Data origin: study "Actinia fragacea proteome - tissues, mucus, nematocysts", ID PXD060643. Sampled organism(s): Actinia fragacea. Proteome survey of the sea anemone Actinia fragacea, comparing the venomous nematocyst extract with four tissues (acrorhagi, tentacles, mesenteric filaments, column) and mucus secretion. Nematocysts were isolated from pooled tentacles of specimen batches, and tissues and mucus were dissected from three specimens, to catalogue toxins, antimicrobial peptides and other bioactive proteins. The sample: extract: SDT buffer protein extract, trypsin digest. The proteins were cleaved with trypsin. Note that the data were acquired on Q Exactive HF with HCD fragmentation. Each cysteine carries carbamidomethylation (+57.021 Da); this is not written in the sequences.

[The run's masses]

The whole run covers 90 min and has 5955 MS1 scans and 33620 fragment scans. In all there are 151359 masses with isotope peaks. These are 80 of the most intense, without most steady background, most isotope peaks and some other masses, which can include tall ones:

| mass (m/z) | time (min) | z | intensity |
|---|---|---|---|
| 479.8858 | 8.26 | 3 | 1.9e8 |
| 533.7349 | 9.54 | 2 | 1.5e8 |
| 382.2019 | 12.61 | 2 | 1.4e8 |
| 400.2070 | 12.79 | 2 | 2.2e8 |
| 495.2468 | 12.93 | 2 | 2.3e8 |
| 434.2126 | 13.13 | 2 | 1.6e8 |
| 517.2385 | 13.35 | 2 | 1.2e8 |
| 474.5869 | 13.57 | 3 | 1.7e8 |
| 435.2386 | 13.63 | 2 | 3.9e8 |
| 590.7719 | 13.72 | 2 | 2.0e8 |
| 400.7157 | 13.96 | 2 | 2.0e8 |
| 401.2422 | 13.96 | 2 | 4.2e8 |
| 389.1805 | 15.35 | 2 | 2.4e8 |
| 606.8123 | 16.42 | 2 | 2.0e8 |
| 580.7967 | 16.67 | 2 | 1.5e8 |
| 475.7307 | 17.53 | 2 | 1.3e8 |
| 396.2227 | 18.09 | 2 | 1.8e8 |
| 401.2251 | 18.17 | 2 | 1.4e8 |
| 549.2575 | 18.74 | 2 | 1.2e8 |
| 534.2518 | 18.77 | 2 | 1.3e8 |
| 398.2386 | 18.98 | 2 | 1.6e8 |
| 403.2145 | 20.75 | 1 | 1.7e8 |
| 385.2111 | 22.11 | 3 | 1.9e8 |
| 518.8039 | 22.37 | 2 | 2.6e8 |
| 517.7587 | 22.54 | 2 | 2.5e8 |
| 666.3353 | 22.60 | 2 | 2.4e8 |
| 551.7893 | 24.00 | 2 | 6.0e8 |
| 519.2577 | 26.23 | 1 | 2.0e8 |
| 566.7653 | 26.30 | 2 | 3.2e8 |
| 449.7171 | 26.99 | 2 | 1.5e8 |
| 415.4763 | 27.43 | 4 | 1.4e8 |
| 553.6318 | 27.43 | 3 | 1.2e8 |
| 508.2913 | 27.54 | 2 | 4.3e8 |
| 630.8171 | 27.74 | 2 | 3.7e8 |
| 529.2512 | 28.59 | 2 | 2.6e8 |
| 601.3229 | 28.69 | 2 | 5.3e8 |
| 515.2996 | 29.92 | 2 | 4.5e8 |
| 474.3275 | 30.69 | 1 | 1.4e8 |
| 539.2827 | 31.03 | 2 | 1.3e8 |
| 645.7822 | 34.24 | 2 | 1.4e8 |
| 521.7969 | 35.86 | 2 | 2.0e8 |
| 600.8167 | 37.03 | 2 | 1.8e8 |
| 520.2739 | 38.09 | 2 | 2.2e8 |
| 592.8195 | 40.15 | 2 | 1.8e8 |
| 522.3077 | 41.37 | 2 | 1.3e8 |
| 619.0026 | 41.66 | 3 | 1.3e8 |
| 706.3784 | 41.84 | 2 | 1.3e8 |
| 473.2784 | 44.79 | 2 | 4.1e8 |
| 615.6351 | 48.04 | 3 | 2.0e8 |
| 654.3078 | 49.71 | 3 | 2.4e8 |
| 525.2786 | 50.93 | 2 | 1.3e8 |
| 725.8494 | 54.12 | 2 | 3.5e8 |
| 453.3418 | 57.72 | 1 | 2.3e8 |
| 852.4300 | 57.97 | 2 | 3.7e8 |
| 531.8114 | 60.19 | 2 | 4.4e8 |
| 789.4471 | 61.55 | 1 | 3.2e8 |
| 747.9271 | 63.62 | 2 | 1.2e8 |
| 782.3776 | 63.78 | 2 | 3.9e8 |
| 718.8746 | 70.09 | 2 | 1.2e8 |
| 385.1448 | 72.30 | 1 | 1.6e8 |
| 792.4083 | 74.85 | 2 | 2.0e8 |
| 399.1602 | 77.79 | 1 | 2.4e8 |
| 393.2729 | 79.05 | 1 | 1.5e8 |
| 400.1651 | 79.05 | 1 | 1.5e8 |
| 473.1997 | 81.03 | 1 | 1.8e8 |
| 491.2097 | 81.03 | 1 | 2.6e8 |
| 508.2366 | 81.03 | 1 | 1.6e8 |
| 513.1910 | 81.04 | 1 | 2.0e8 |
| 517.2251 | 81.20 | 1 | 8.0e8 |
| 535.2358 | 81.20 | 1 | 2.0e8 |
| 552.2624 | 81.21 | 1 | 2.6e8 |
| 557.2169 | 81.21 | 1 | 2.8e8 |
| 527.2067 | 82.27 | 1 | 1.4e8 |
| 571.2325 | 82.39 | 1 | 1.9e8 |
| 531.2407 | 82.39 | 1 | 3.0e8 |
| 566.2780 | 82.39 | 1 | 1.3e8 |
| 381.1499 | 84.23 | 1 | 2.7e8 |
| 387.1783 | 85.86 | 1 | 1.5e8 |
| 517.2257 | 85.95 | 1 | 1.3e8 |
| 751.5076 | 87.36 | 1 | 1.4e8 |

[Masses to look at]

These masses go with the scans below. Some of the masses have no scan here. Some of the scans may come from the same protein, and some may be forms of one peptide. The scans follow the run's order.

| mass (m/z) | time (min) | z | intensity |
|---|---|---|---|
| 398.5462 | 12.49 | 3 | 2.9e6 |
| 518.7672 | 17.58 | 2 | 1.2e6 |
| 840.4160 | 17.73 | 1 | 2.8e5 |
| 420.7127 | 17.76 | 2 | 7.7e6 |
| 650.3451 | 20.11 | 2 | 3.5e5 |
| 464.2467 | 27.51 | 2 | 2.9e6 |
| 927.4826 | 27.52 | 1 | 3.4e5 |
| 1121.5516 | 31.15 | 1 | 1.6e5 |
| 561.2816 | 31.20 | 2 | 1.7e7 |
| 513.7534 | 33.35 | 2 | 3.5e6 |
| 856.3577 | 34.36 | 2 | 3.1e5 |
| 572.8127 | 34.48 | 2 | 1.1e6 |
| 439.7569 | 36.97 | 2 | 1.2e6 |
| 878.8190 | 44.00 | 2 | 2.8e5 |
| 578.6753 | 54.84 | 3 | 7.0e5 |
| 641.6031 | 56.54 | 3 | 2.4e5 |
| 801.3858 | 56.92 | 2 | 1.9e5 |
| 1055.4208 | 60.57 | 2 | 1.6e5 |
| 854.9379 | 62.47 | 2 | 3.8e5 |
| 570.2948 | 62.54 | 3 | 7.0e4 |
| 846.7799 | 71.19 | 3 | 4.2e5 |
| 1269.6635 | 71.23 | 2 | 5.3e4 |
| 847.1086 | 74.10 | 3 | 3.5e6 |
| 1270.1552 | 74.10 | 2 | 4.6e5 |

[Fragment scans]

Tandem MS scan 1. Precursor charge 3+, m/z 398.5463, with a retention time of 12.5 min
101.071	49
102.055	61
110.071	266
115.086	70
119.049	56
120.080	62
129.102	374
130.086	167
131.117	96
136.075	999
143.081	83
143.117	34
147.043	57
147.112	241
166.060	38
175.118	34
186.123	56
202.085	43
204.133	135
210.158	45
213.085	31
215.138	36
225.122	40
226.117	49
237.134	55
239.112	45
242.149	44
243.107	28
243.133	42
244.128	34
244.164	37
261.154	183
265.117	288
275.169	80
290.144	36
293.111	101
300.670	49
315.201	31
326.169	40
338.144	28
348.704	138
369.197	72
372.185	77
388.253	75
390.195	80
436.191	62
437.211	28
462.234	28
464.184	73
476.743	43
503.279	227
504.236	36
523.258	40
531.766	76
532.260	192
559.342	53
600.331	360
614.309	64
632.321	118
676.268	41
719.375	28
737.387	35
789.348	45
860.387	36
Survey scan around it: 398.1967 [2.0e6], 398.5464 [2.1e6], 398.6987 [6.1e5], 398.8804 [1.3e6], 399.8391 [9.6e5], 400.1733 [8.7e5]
What each peak is: 101.071 immonium Q | 110.071 immonium H | 129.102 y1-H2O | 130.086 y1-NH3 | 147.112 y1 | 186.123 y2-H2O | 204.133 y2 | 225.122 b2-NH3 | 242.149 b2 | 275.169 y3 | 300.670 y6++ | 326.169 int(PDL) | 369.197 y7++ | 388.253 y4 | 476.743 y9++ | 503.279 y5 | 531.766 y10-H2O++ | 532.260 y10-NH3++ | 600.331 y6 | 719.375 y7-H2O | 737.387 y7 | 789.348 b7-NH3
Call: IQNTHPDLAGK
Probability correct: 0.99
Not ruled out: none close
From: Polyadenylate-binding protein (LOC116287372, A0A6P8H2S9, Actinia tenebrosa)

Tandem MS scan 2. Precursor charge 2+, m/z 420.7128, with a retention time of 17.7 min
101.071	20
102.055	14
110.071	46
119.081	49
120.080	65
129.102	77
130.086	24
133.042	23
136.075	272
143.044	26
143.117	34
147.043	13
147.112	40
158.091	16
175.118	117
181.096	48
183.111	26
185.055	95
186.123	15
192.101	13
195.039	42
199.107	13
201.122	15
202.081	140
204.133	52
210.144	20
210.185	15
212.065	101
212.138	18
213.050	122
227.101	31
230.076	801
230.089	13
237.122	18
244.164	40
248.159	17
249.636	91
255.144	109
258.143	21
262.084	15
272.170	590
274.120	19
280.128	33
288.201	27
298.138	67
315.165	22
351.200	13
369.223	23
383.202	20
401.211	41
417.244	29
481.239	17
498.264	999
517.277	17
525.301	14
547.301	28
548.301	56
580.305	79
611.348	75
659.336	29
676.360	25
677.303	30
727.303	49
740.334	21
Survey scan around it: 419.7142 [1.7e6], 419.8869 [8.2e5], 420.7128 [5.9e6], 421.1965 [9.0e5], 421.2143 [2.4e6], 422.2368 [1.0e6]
What each peak is: 102.055 immonium E | 158.091 y1-NH3 | 175.118 y1 | 199.107 int(PE-CO) | 202.081 a2 | 212.065 b2-H2O | 213.050 b2-NH3 | 227.101 int(PE) | 230.076 b2 | 249.636 y4++ | 255.144 y2-NH3 | 272.170 y2 | 315.165 a3 | 383.202 y3-H2O | 401.211 y3 | 481.239 y4-NH3 | 498.264 y4 | 611.348 y5
Call: DNIPEPR
Probability correct: 0.99
Not ruled out: none close
From: Metalloendopeptidase (LOC116293897, A0A6P8HLH9, Actinia tenebrosa)

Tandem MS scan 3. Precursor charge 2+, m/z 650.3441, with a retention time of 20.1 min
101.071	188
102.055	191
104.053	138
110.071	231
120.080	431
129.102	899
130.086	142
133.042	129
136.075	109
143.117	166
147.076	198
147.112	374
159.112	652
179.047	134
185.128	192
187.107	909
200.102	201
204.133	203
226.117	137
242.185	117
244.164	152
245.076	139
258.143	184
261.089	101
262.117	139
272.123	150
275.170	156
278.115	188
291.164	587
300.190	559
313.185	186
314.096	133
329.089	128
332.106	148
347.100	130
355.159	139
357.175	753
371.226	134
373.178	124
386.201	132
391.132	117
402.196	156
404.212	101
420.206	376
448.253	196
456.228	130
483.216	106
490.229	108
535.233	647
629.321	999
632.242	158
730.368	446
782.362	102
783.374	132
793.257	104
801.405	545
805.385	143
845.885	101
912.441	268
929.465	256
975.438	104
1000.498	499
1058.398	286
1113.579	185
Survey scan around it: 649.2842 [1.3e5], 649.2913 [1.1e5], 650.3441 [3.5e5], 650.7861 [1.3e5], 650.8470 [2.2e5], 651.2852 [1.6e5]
What each peak is: 101.071 immonium Q | 102.055 immonium E | 129.102 y1-H2O | 130.086 y1-NH3 | 147.112 y1 | 159.112 a2 | 185.128 int(LA) | 187.107 b2 | 200.102 int(AQ) | 226.117 int(PQ) | 258.143 y2-NH3 | 275.170 y2 | 300.190 b3 | 313.185 int(LAQ) | 355.159 int(PQE) | 357.175 y6-NH3++ | 371.226 b4 | 386.201 y3-H2O | 404.212 y3 | 456.228 y8-H2O++ | 483.216 int(PQEQ) | 629.321 y5 | 730.368 y6 | 801.405 y7 | 912.441 y8-NH3 | 929.465 y8 | 1000.498 y9 | 1113.579 y10
Call: SVLAQATPQEQK
Probability correct: 0.99
Not ruled out: none close
From: Polyadenylate-binding protein (LOC116287372, A0A6P8H2S9, Actinia tenebrosa)

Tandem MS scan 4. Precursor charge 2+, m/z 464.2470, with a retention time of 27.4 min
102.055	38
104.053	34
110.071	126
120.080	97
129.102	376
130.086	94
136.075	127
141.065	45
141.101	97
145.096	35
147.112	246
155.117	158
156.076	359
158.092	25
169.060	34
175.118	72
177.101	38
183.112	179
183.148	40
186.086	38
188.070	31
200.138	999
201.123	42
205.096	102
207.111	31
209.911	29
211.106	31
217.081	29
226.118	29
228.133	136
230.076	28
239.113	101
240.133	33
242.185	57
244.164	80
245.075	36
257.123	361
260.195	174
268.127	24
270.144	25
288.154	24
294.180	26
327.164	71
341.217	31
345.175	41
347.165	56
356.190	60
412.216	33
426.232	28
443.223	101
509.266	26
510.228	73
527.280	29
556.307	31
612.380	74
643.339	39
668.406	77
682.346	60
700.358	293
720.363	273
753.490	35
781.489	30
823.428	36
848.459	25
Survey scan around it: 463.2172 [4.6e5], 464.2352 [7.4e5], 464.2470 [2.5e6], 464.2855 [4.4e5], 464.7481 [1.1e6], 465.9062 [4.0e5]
What each peak is: 110.071 immonium H | 156.076 y1 | 183.112 int(SL-H2O) | 200.138 a2 | 201.123 int(SL) | 211.106 b2-NH3 | 228.133 b2 | 239.113 y2-H2O | 257.123 y2 | 268.127 b3-NH3 | 270.144 int(SLS-H2O) | 288.154 int(SLS) | 345.175 int(GSLS) | 356.190 y3 | 443.223 y4 | 556.307 y5 | 643.339 y6 | 682.346 y7-H2O | 700.358 y7
Call: NIGSLSVTH
Probability correct: 0.99
Not ruled out: none close
From: Metalloendopeptidase (LOC116293897, A0A6P8HLH9, Actinia tenebrosa)

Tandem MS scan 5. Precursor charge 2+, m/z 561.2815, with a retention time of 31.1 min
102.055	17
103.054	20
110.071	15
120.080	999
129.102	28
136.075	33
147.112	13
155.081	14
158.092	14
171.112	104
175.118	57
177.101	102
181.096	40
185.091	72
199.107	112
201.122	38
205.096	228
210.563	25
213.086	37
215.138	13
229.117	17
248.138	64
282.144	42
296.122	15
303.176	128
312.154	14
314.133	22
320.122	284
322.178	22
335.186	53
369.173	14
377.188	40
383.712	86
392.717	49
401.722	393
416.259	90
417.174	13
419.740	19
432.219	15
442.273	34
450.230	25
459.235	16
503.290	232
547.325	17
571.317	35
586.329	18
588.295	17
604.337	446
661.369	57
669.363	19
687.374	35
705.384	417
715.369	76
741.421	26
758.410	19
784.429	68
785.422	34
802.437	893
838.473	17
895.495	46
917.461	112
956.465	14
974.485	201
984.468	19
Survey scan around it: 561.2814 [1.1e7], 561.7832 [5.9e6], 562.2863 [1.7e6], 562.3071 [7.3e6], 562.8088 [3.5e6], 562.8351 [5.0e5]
What each peak is: 120.080 immonium F | 158.092 y1-NH3 | 171.112 int(LG) | 175.118 y1 | 177.101 a2 | 181.096 int(PT-H2O) | 185.091 int(DP-CO) | 199.107 int(PT) | 201.122 int(SL) | 205.096 b2 | 213.086 int(DP) | 296.122 int(DPT-H2O) | 303.176 y3 | 314.133 int(DPT) | 320.122 b3 | 392.717 y8-H2O++ | 401.722 y8++ | 416.259 y4 | 417.174 b4 | 450.230 y9-H2O++ | 459.235 y9++ | 503.290 y5 | 586.329 y6-H2O | 604.337 y6 | 687.374 y7-H2O | 705.384 y7 | 784.429 y8-H2O | 802.437 y8 | 917.461 y9 | 956.465 y10-H2O | 974.485 y10
Call: FGDPTTSLGAR
Probability correct: 0.99
Not ruled out: none close
From: Metalloendopeptidase (LOC116293897, A0A6P8HLH9, Actinia tenebrosa)

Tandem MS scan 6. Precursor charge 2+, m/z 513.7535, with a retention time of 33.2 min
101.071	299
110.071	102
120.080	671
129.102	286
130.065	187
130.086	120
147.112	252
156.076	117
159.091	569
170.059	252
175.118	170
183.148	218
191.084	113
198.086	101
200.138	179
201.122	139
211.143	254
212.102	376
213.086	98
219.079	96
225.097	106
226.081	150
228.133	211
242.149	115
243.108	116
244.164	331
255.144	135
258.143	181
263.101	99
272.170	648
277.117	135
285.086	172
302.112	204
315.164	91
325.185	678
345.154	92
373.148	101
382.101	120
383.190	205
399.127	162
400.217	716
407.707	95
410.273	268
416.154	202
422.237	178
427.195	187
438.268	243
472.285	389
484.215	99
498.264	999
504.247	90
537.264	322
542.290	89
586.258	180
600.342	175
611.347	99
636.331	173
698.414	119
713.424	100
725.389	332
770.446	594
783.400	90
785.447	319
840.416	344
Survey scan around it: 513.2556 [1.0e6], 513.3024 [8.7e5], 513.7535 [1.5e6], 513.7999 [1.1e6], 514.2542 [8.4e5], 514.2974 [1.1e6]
Against scan 2, this peptide measures about 186.08 Da heavier. Shared peaks include scan 2's y1, y2, y4 and y5. Shifted by that mass: that scan's b2 to 416.154 (b3 here).
What each peak is: 159.091 immonium W | 175.118 y1 | 255.144 y2-NH3 | 272.170 y2 | 302.112 b2 | 325.185 int(NIP) | 399.127 b3-NH3 | 416.154 b3 | 498.264 y4 | 611.347 y5 | 725.389 y6 | 840.416 y7
Call: WDNIPEPR
Probability correct: 0.99
Not ruled out: none close
From: Metalloendopeptidase (LOC116293897, A0A6P8HLH9, Actinia tenebrosa)

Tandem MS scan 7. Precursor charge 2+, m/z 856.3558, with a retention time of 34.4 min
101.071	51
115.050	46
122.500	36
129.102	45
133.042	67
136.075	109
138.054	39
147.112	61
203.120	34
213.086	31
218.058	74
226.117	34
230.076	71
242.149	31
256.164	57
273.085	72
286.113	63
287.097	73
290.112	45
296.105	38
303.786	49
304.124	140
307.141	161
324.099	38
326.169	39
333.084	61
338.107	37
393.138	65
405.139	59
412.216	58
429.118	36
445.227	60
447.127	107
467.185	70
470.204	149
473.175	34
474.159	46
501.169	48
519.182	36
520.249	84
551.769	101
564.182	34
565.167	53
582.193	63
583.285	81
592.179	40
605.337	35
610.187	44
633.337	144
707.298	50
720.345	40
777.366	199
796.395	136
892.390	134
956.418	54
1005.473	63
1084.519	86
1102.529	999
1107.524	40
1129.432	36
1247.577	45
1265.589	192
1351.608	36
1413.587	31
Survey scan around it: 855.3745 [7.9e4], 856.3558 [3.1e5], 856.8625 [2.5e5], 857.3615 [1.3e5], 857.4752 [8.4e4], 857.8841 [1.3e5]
What each peak is: 115.050 b2 | 129.102 y1-H2O | 133.042 immonium C(cam) | 136.075 immonium Y | 147.112 y1 | 218.058 int(GC) | 230.076 b3 | 287.097 b4 | 290.112 y2-NH3 | 296.105 int(CY-CO) | 307.141 y2 | 324.099 int(CY) | 326.169 int(PLD) | 333.084 int(DGC) | 429.118 b5-H2O | 447.127 b5 | 470.204 y3 | 520.249 int(PLDGH) | 551.769 y9++ | 582.193 a6 | 583.285 y4 | 592.179 b6-H2O | 610.187 b6 | 720.345 y5 | 777.366 y6 | 892.390 y7 | 1005.473 y8 | 1084.519 y9-H2O | 1102.529 y9 | 1129.432 b11 | 1247.577 y10-H2O | 1265.589 y10
Call: GGDGCYPLDGHLYCK
Probability correct: 0.90
Not ruled out: none close
From: Zyxin (LOC116286839, A0A6P8H1K7, Actinia tenebrosa)

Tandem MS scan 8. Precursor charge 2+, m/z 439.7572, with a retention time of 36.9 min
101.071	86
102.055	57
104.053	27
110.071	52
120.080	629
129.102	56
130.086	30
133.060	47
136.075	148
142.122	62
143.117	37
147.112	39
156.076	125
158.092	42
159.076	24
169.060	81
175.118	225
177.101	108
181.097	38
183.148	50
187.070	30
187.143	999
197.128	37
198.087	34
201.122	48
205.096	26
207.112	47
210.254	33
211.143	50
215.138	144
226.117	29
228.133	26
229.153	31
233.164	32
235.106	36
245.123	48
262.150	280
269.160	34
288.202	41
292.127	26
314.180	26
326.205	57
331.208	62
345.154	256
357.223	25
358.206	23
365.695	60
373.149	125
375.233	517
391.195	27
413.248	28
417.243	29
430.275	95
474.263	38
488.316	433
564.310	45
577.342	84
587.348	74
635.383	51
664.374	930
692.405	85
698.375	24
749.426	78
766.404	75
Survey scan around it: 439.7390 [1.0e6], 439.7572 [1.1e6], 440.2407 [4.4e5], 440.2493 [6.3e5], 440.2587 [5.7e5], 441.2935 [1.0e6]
What each peak is: 120.080 immonium F | 158.092 y1-NH3 | 175.118 y1 | 187.143 a2 | 197.128 b2-H2O | 201.122 int(IS) | 207.112 int(SF-CO) | 215.138 b2 | 235.106 int(SF) | 314.180 y3-NH3 | 331.208 y3 | 391.195 int(SFVG) | 413.248 y4-NH3 | 430.275 y4 | 577.342 y5 | 664.374 y6
Call: TISFVGVR
Probability correct: 0.99
Not ruled out: none close
From: Metalloendopeptidase (LOC116293897, A0A6P8HLH9, Actinia tenebrosa)

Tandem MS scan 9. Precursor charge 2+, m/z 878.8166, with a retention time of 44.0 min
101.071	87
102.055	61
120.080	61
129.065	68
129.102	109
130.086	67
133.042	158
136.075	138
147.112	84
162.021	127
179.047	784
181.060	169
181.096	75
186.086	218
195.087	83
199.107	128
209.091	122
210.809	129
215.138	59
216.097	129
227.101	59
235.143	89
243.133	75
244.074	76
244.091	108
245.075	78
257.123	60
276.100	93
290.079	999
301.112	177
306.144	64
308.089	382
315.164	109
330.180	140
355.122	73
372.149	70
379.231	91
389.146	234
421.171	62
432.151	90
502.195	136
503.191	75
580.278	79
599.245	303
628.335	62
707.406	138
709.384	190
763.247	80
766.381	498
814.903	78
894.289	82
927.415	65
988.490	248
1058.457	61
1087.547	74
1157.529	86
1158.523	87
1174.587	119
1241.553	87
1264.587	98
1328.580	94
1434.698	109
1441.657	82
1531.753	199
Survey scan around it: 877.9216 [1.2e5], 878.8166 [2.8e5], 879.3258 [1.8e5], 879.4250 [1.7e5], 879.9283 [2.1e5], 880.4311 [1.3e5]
What each peak is: 101.071 immonium Q | 102.055 immonium E | 133.042 immonium C(cam) | 179.047 y1 | 186.086 b2 | 290.079 y2-H2O | 301.112 b3 | 308.089 y2 | 372.149 int(QQD) | 421.171 y3 | 432.151 b4 | 503.191 int(DMQQ) | 763.247 b7 | 894.289 b8
Call: NADMSEDMQQDAIEC
Probability correct: 0.90
Not ruled out: none close
From: Dynein light chain (LOC116287878, A0A6P8H226, Actinia tenebrosa)

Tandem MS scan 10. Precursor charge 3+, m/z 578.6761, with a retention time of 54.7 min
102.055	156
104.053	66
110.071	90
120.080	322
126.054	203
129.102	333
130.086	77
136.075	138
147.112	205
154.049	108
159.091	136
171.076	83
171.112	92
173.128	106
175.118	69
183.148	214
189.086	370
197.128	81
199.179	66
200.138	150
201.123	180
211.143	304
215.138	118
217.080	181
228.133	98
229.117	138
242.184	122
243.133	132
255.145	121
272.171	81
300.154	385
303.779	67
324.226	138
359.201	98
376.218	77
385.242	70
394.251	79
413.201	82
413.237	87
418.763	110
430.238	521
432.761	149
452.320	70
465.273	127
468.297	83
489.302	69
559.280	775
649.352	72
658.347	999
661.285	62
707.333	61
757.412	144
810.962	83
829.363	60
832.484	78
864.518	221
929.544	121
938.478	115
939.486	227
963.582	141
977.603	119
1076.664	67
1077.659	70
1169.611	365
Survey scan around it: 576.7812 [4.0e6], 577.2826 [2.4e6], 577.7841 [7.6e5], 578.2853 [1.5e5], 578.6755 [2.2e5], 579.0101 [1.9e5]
What each peak is: no ion series assigned
Call: not identified

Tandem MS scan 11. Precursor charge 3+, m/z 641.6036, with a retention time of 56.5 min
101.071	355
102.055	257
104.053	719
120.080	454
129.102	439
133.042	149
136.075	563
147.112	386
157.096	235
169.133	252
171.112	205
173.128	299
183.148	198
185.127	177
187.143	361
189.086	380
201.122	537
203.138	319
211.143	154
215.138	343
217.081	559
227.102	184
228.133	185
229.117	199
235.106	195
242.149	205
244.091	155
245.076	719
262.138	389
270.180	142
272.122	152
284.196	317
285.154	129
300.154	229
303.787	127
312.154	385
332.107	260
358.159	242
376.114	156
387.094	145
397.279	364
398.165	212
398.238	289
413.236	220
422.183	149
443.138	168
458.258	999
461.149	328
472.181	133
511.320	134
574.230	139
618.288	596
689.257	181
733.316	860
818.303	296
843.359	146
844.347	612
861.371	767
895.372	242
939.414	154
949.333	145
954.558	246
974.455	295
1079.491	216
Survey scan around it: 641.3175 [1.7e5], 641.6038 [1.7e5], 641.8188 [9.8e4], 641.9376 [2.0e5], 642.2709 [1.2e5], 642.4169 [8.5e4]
What each peak is: 101.071 immonium Q | 102.055 immonium E | 104.053 immonium M | 129.102 y1-H2O | 133.042 immonium C(cam) | 147.112 y1 | 189.086 a2 | 201.122 int(ID-CO) | 217.081 b2 | 229.117 int(ID) | 242.149 int(LQ) | 244.091 int(QD) | 245.076 int(ED) | 262.138 y2 | 312.154 int(PVD) | 332.107 b3 | 358.159 y6-H2O++ | 376.114 int(DEM) | 422.183 y7-H2O++ | 443.138 b4-H2O | 458.258 y4 | 461.149 b4 | 472.181 int(DCPV) | 574.230 b5 | 618.288 y5 | 689.257 b6 | 733.316 y6 | 818.303 b7 | 843.359 y7-H2O | 844.347 y7-NH3 | 861.371 y7 | 949.333 b8 | 974.455 y8
Call: SEDEIDEMLQDCPVDK
Probability correct: 0.99
Not ruled out: none close
From: Myosin regulatory light polypeptide 9-like (LOC116302469, A0A6P8ILE7, Actinia tenebrosa)

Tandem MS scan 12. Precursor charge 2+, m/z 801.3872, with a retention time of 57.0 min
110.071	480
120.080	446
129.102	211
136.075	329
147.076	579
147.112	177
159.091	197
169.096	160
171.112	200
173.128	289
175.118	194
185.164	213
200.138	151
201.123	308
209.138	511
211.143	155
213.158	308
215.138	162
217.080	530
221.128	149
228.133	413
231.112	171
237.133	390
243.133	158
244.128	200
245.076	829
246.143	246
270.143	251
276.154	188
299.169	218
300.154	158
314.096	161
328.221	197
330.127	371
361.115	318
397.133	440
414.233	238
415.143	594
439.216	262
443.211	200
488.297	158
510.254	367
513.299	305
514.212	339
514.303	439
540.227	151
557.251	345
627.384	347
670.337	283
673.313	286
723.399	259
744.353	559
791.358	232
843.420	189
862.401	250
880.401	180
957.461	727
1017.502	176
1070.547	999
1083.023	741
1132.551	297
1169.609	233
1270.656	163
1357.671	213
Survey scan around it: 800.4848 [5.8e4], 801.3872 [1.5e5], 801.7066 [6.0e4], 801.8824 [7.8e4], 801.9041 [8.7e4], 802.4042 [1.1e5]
What each peak is: 129.102 y1-H2O | 136.075 immonium Y | 147.112 y1 | 217.080 a2 | 245.076 b2 | 276.154 y2 | 314.096 b3-H2O | 415.143 b4-H2O | 439.216 y3 | 510.254 y4 | 514.212 b5-H2O | 670.337 y12-H2O++ | 673.313 y5 | 744.353 y6 | 843.420 y7 | 957.461 y8 | 1070.547 y9 | 1169.609 y10 | 1270.656 y11
Call: DESTVLNVAYAYEK
Probability correct: 0.99
Not ruled out: none close
From: Uncharacterized protein LOC116298327 (LOC116298327, A0A6P8ICA5, Actinia tenebrosa)

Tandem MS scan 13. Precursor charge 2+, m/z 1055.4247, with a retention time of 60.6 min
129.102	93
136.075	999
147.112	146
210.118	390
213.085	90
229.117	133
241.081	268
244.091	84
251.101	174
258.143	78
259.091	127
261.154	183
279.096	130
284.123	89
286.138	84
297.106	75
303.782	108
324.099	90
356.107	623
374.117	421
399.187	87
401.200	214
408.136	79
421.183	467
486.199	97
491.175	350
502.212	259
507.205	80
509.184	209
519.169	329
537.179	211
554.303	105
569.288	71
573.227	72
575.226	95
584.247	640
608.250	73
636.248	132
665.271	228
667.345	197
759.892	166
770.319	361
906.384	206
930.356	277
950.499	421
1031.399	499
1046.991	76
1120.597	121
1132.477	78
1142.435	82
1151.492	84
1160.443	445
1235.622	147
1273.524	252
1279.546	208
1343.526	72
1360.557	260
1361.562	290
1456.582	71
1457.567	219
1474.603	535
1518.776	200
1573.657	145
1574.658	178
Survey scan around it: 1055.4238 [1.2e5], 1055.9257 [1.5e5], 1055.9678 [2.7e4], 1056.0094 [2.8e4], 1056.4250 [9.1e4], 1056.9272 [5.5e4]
What each peak is: 129.102 y1-H2O | 136.075 immonium Y | 147.112 y1 | 241.081 b2-H2O | 251.101 int(DY-CO) | 259.091 b2 | 261.154 y2 | 279.096 int(DY) | 324.099 int(YC) | 356.107 b3-H2O | 374.117 b3 | 408.136 int(EDY) | 421.183 y3 | 507.205 int(EDYV) | 509.184 a4 | 519.169 b4-H2O | 537.179 b4 | 584.247 y4 | 608.250 a5 | 636.248 b5 | 770.319 y5 | 930.356 y6 | 1031.399 y7 | 1142.435 y8-H2O | 1160.443 y8 | 1273.524 y9 | 1343.526 y10-NH3 | 1360.557 y10 | 1361.562 y10 M+1 | 1456.582 y11-H2O | 1457.567 y11-NH3 | 1474.603 y11 | 1573.657 y12 | 1574.658 y12 M+1
Call: EEDYVNSLETCWYCNK
Probability correct: 0.99
Not ruled out: none close
From: Zyxin (LOC116286839, A0A6P8H1K7, Actinia tenebrosa)

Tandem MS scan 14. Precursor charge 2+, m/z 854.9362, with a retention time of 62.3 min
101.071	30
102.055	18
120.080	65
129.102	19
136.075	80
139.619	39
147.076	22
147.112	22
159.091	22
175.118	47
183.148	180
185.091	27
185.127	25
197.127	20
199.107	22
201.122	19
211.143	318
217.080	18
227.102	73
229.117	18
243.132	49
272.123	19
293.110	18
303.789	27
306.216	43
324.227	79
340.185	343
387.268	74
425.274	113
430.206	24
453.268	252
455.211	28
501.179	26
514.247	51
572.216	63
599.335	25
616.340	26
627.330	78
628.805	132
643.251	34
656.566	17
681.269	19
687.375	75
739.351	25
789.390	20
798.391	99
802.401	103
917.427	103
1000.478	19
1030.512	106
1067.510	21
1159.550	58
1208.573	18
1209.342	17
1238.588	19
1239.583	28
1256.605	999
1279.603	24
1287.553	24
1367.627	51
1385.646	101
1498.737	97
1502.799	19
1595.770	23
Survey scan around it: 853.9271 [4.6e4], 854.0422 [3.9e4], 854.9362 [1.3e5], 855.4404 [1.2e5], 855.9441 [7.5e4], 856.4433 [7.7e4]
What each peak is: 102.055 immonium E | 175.118 y1 | 183.148 a2 | 199.107 int(EP-CO) | 201.122 int(LD-CO) | 211.143 b2 | 227.102 int(EP) | 229.117 int(LD) | 243.132 int(LE) | 306.216 b3-H2O | 324.227 b3 | 340.185 int(PLE) | 387.268 y3 | 425.274 a4 | 453.268 b4 | 455.211 int(PELD) | 616.340 y5 | 628.805 y11++ | 687.375 y6 | 789.390 y14-H2O++ | 798.391 y14++ | 802.401 y7 | 917.427 y8 | 1030.512 y9 | 1159.550 y10 | 1238.588 y11-H2O | 1239.583 y11-NH3 | 1256.605 y11 | 1367.627 y12-H2O | 1385.646 y12 | 1498.737 y13 | 1595.770 y14
Call: LPLEPELDDANDVLR
Probability correct: 0.99
Not ruled out: none close
From: a variant or close relative of dCMP deaminase (LOC116286949, A0A6P8H219, Actinia tenebrosa)

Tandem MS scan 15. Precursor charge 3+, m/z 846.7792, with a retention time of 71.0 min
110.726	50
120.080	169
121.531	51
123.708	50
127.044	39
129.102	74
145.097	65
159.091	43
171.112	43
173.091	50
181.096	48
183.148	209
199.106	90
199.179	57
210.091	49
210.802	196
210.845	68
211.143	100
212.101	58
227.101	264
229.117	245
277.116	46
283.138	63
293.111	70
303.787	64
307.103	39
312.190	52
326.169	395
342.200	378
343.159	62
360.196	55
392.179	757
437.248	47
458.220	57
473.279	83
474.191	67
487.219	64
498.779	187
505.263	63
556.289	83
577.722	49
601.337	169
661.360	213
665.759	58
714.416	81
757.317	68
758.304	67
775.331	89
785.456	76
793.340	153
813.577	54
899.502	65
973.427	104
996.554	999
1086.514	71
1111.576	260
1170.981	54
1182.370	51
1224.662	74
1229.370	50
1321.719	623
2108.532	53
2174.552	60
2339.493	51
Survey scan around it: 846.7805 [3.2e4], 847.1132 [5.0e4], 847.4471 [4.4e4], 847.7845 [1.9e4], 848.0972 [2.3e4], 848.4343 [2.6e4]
What each peak is: 120.080 immonium F | 145.097 a2 | 171.112 int(LG) | 173.091 b2 | 181.096 int(PT-H2O) | 183.148 int(IP-CO) | 199.106 int(PT) | 211.143 int(IP) | 212.101 int(PN) | 229.117 int(LD) | 283.138 int(GQP) | 312.190 int(PTI) | 326.169 int(PLD) | 360.196 y3 | 473.279 y4 | 498.779 y9++ | 556.289 y10++ | 601.337 y5 | 661.360 y12++ | 714.416 y6 | 775.331 b8-H2O | 785.456 y7 | 793.340 b8 | 899.502 y8 | 973.427 b10-H2O | 996.554 y9 | 1086.514 b11-H2O | 1111.576 y10 | 1224.662 y11 | 1321.719 y12
Call: TAFSSNGQPTIIPLDPNAIQLGQR
Probability correct: 0.99
Not ruled out: none close
From: Metalloendopeptidase (LOC116293897, A0A6P8HLH9, Actinia tenebrosa)

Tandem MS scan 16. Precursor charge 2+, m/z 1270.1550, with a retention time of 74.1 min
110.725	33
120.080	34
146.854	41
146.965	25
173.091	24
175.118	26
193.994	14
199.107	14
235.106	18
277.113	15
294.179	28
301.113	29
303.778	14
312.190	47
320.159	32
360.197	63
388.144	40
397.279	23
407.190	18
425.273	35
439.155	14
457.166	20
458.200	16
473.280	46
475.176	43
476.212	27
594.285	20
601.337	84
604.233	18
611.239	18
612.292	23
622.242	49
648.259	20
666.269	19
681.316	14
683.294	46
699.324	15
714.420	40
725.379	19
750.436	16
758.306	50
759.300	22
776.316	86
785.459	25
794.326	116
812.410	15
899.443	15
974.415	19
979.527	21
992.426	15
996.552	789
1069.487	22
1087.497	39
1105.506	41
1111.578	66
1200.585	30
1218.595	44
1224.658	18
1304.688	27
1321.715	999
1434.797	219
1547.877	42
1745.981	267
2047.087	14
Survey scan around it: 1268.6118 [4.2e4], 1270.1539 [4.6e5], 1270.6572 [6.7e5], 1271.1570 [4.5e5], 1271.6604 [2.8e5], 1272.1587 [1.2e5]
Relative to scan 15, the neutral mass is about 0.98 Da heavier. Recurring here: that scan's y4, y5, y6, y7, y9, y10, y11 and y12. Moved by the same mass: scan 15's b8 to 794.326.
What each peak is: 120.080 immonium F | 173.091 b2 | 175.118 y1 | 199.107 int(PT) | 235.106 int(FS) | 294.179 int(PTI-H2O) | 301.113 int(N[Deamidated]GQ) | 312.190 int(PTI) | 320.159 b3 | 360.197 y3 | 388.144 int(SN[Deamidated]GQ) | 407.190 b4 | 425.273 int(PTII) | 473.280 y4 | 476.212 b5-H2O | 601.337 y5 | 648.259 b7-H2O | 666.269 b7 | 714.420 y6 | 776.316 b8-H2O | 785.459 y7 | 794.326 b8 | 974.415 b10-H2O | 979.527 y9-NH3 | 992.426 b10 | 996.552 y9 | 1087.497 b11-H2O | 1105.506 b11 | 1111.578 y10 | 1200.585 b12-H2O | 1218.595 b12 | 1224.658 y11 | 1304.688 y12-NH3 | 1321.715 y12 | 1434.797 y13 | 1547.877 y14 | 1745.981 y16
Call: TAFSSN[Deamidated]GQPTIIPLDPNAIQLGQR
Probability correct: 0.98
Not ruled out: none close
From: Metalloendopeptidase (LOC116293897, A0A6P8HLH9, Actinia tenebrosa)

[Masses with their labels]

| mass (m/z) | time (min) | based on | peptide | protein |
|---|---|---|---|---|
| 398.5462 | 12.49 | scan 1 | IQNTHPDLAGK | Polyadenylate-binding protein (A0A6P8H2S9) |
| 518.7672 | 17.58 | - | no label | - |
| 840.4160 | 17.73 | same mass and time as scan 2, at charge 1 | DNIPEPR | Metalloendopeptidase (A0A6P8HLH9) |
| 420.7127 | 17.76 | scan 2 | DNIPEPR | Metalloendopeptidase (A0A6P8HLH9) |
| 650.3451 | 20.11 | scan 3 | SVLAQATPQEQK | Polyadenylate-binding protein (A0A6P8H2S9) |
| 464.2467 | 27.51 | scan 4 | NIGSLSVTH | Metalloendopeptidase (A0A6P8HLH9) |
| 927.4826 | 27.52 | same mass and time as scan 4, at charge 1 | NIGSLSVTH | Metalloendopeptidase (A0A6P8HLH9) |
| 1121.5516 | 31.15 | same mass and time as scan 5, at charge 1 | FGDPTTSLGAR | Metalloendopeptidase (A0A6P8HLH9) |
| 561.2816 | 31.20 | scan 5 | FGDPTTSLGAR | Metalloendopeptidase (A0A6P8HLH9) |
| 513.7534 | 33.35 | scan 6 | WDNIPEPR | Metalloendopeptidase (A0A6P8HLH9) |
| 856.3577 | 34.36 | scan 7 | GGDGCYPLDGHLYCK | Zyxin (A0A6P8H1K7) |
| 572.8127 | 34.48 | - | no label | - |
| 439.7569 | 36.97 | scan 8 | TISFVGVR | Metalloendopeptidase (A0A6P8HLH9) |
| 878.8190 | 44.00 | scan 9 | NADMSEDMQQDAIEC | Dynein light chain (A0A6P8H226) |
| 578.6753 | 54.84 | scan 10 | no label | - |
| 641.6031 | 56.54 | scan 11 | SEDEIDEMLQDCPVDK | Myosin regulatory light polypeptide 9-like (A0A6P8ILE7) |
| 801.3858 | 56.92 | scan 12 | DESTVLNVAYAYEK | Uncharacterized protein LOC116298327 (A0A6P8ICA5) |
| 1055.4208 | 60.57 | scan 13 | EEDYVNSLETCWYCNK | Zyxin (A0A6P8H1K7) |
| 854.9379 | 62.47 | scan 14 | LPLEPELDDANDVLR | a variant or close relative of dCMP deaminase (A0A6P8H219) |
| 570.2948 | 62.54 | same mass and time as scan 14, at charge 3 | LPLEPELDDANDVLR | a variant or close relative of dCMP deaminase (A0A6P8H219) |
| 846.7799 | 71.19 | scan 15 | TAFSSNGQPTIIPLDPNAIQLGQR | Metalloendopeptidase (A0A6P8HLH9) |
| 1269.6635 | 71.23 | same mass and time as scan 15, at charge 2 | TAFSSNGQPTIIPLDPNAIQLGQR | Metalloendopeptidase (A0A6P8HLH9) |
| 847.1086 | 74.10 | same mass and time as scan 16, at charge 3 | TAFSSN[Deamidated]GQPTIIPLDPNAIQLGQR | Metalloendopeptidase (A0A6P8HLH9) |
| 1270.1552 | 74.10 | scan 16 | TAFSSN[Deamidated]GQPTIIPLDPNAIQLGQR | Metalloendopeptidase (A0A6P8HLH9) |

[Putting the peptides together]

- Scans 1 and 3: 2 peptides of Polyadenylate-binding protein (LOC116287372, A0A6P8H2S9, Actinia tenebrosa). These scans cover residues 541-552 and 563-573 of its 622 residues.
- Scans 2, 4, 5, 6, 8, 15 and 16: 6 peptides of Metalloendopeptidase (LOC116293897, A0A6P8HLH9, Actinia tenebrosa). These scans cover residues 48-58, 176-183, 213-236, 363-371 and 409-416 of its 436 residues.
- Scans 7 and 13: 2 peptides of Zyxin (LOC116286839, A0A6P8H1K7, Actinia tenebrosa). These scans cover residues 151-166 and 266-280 of its 305 residues.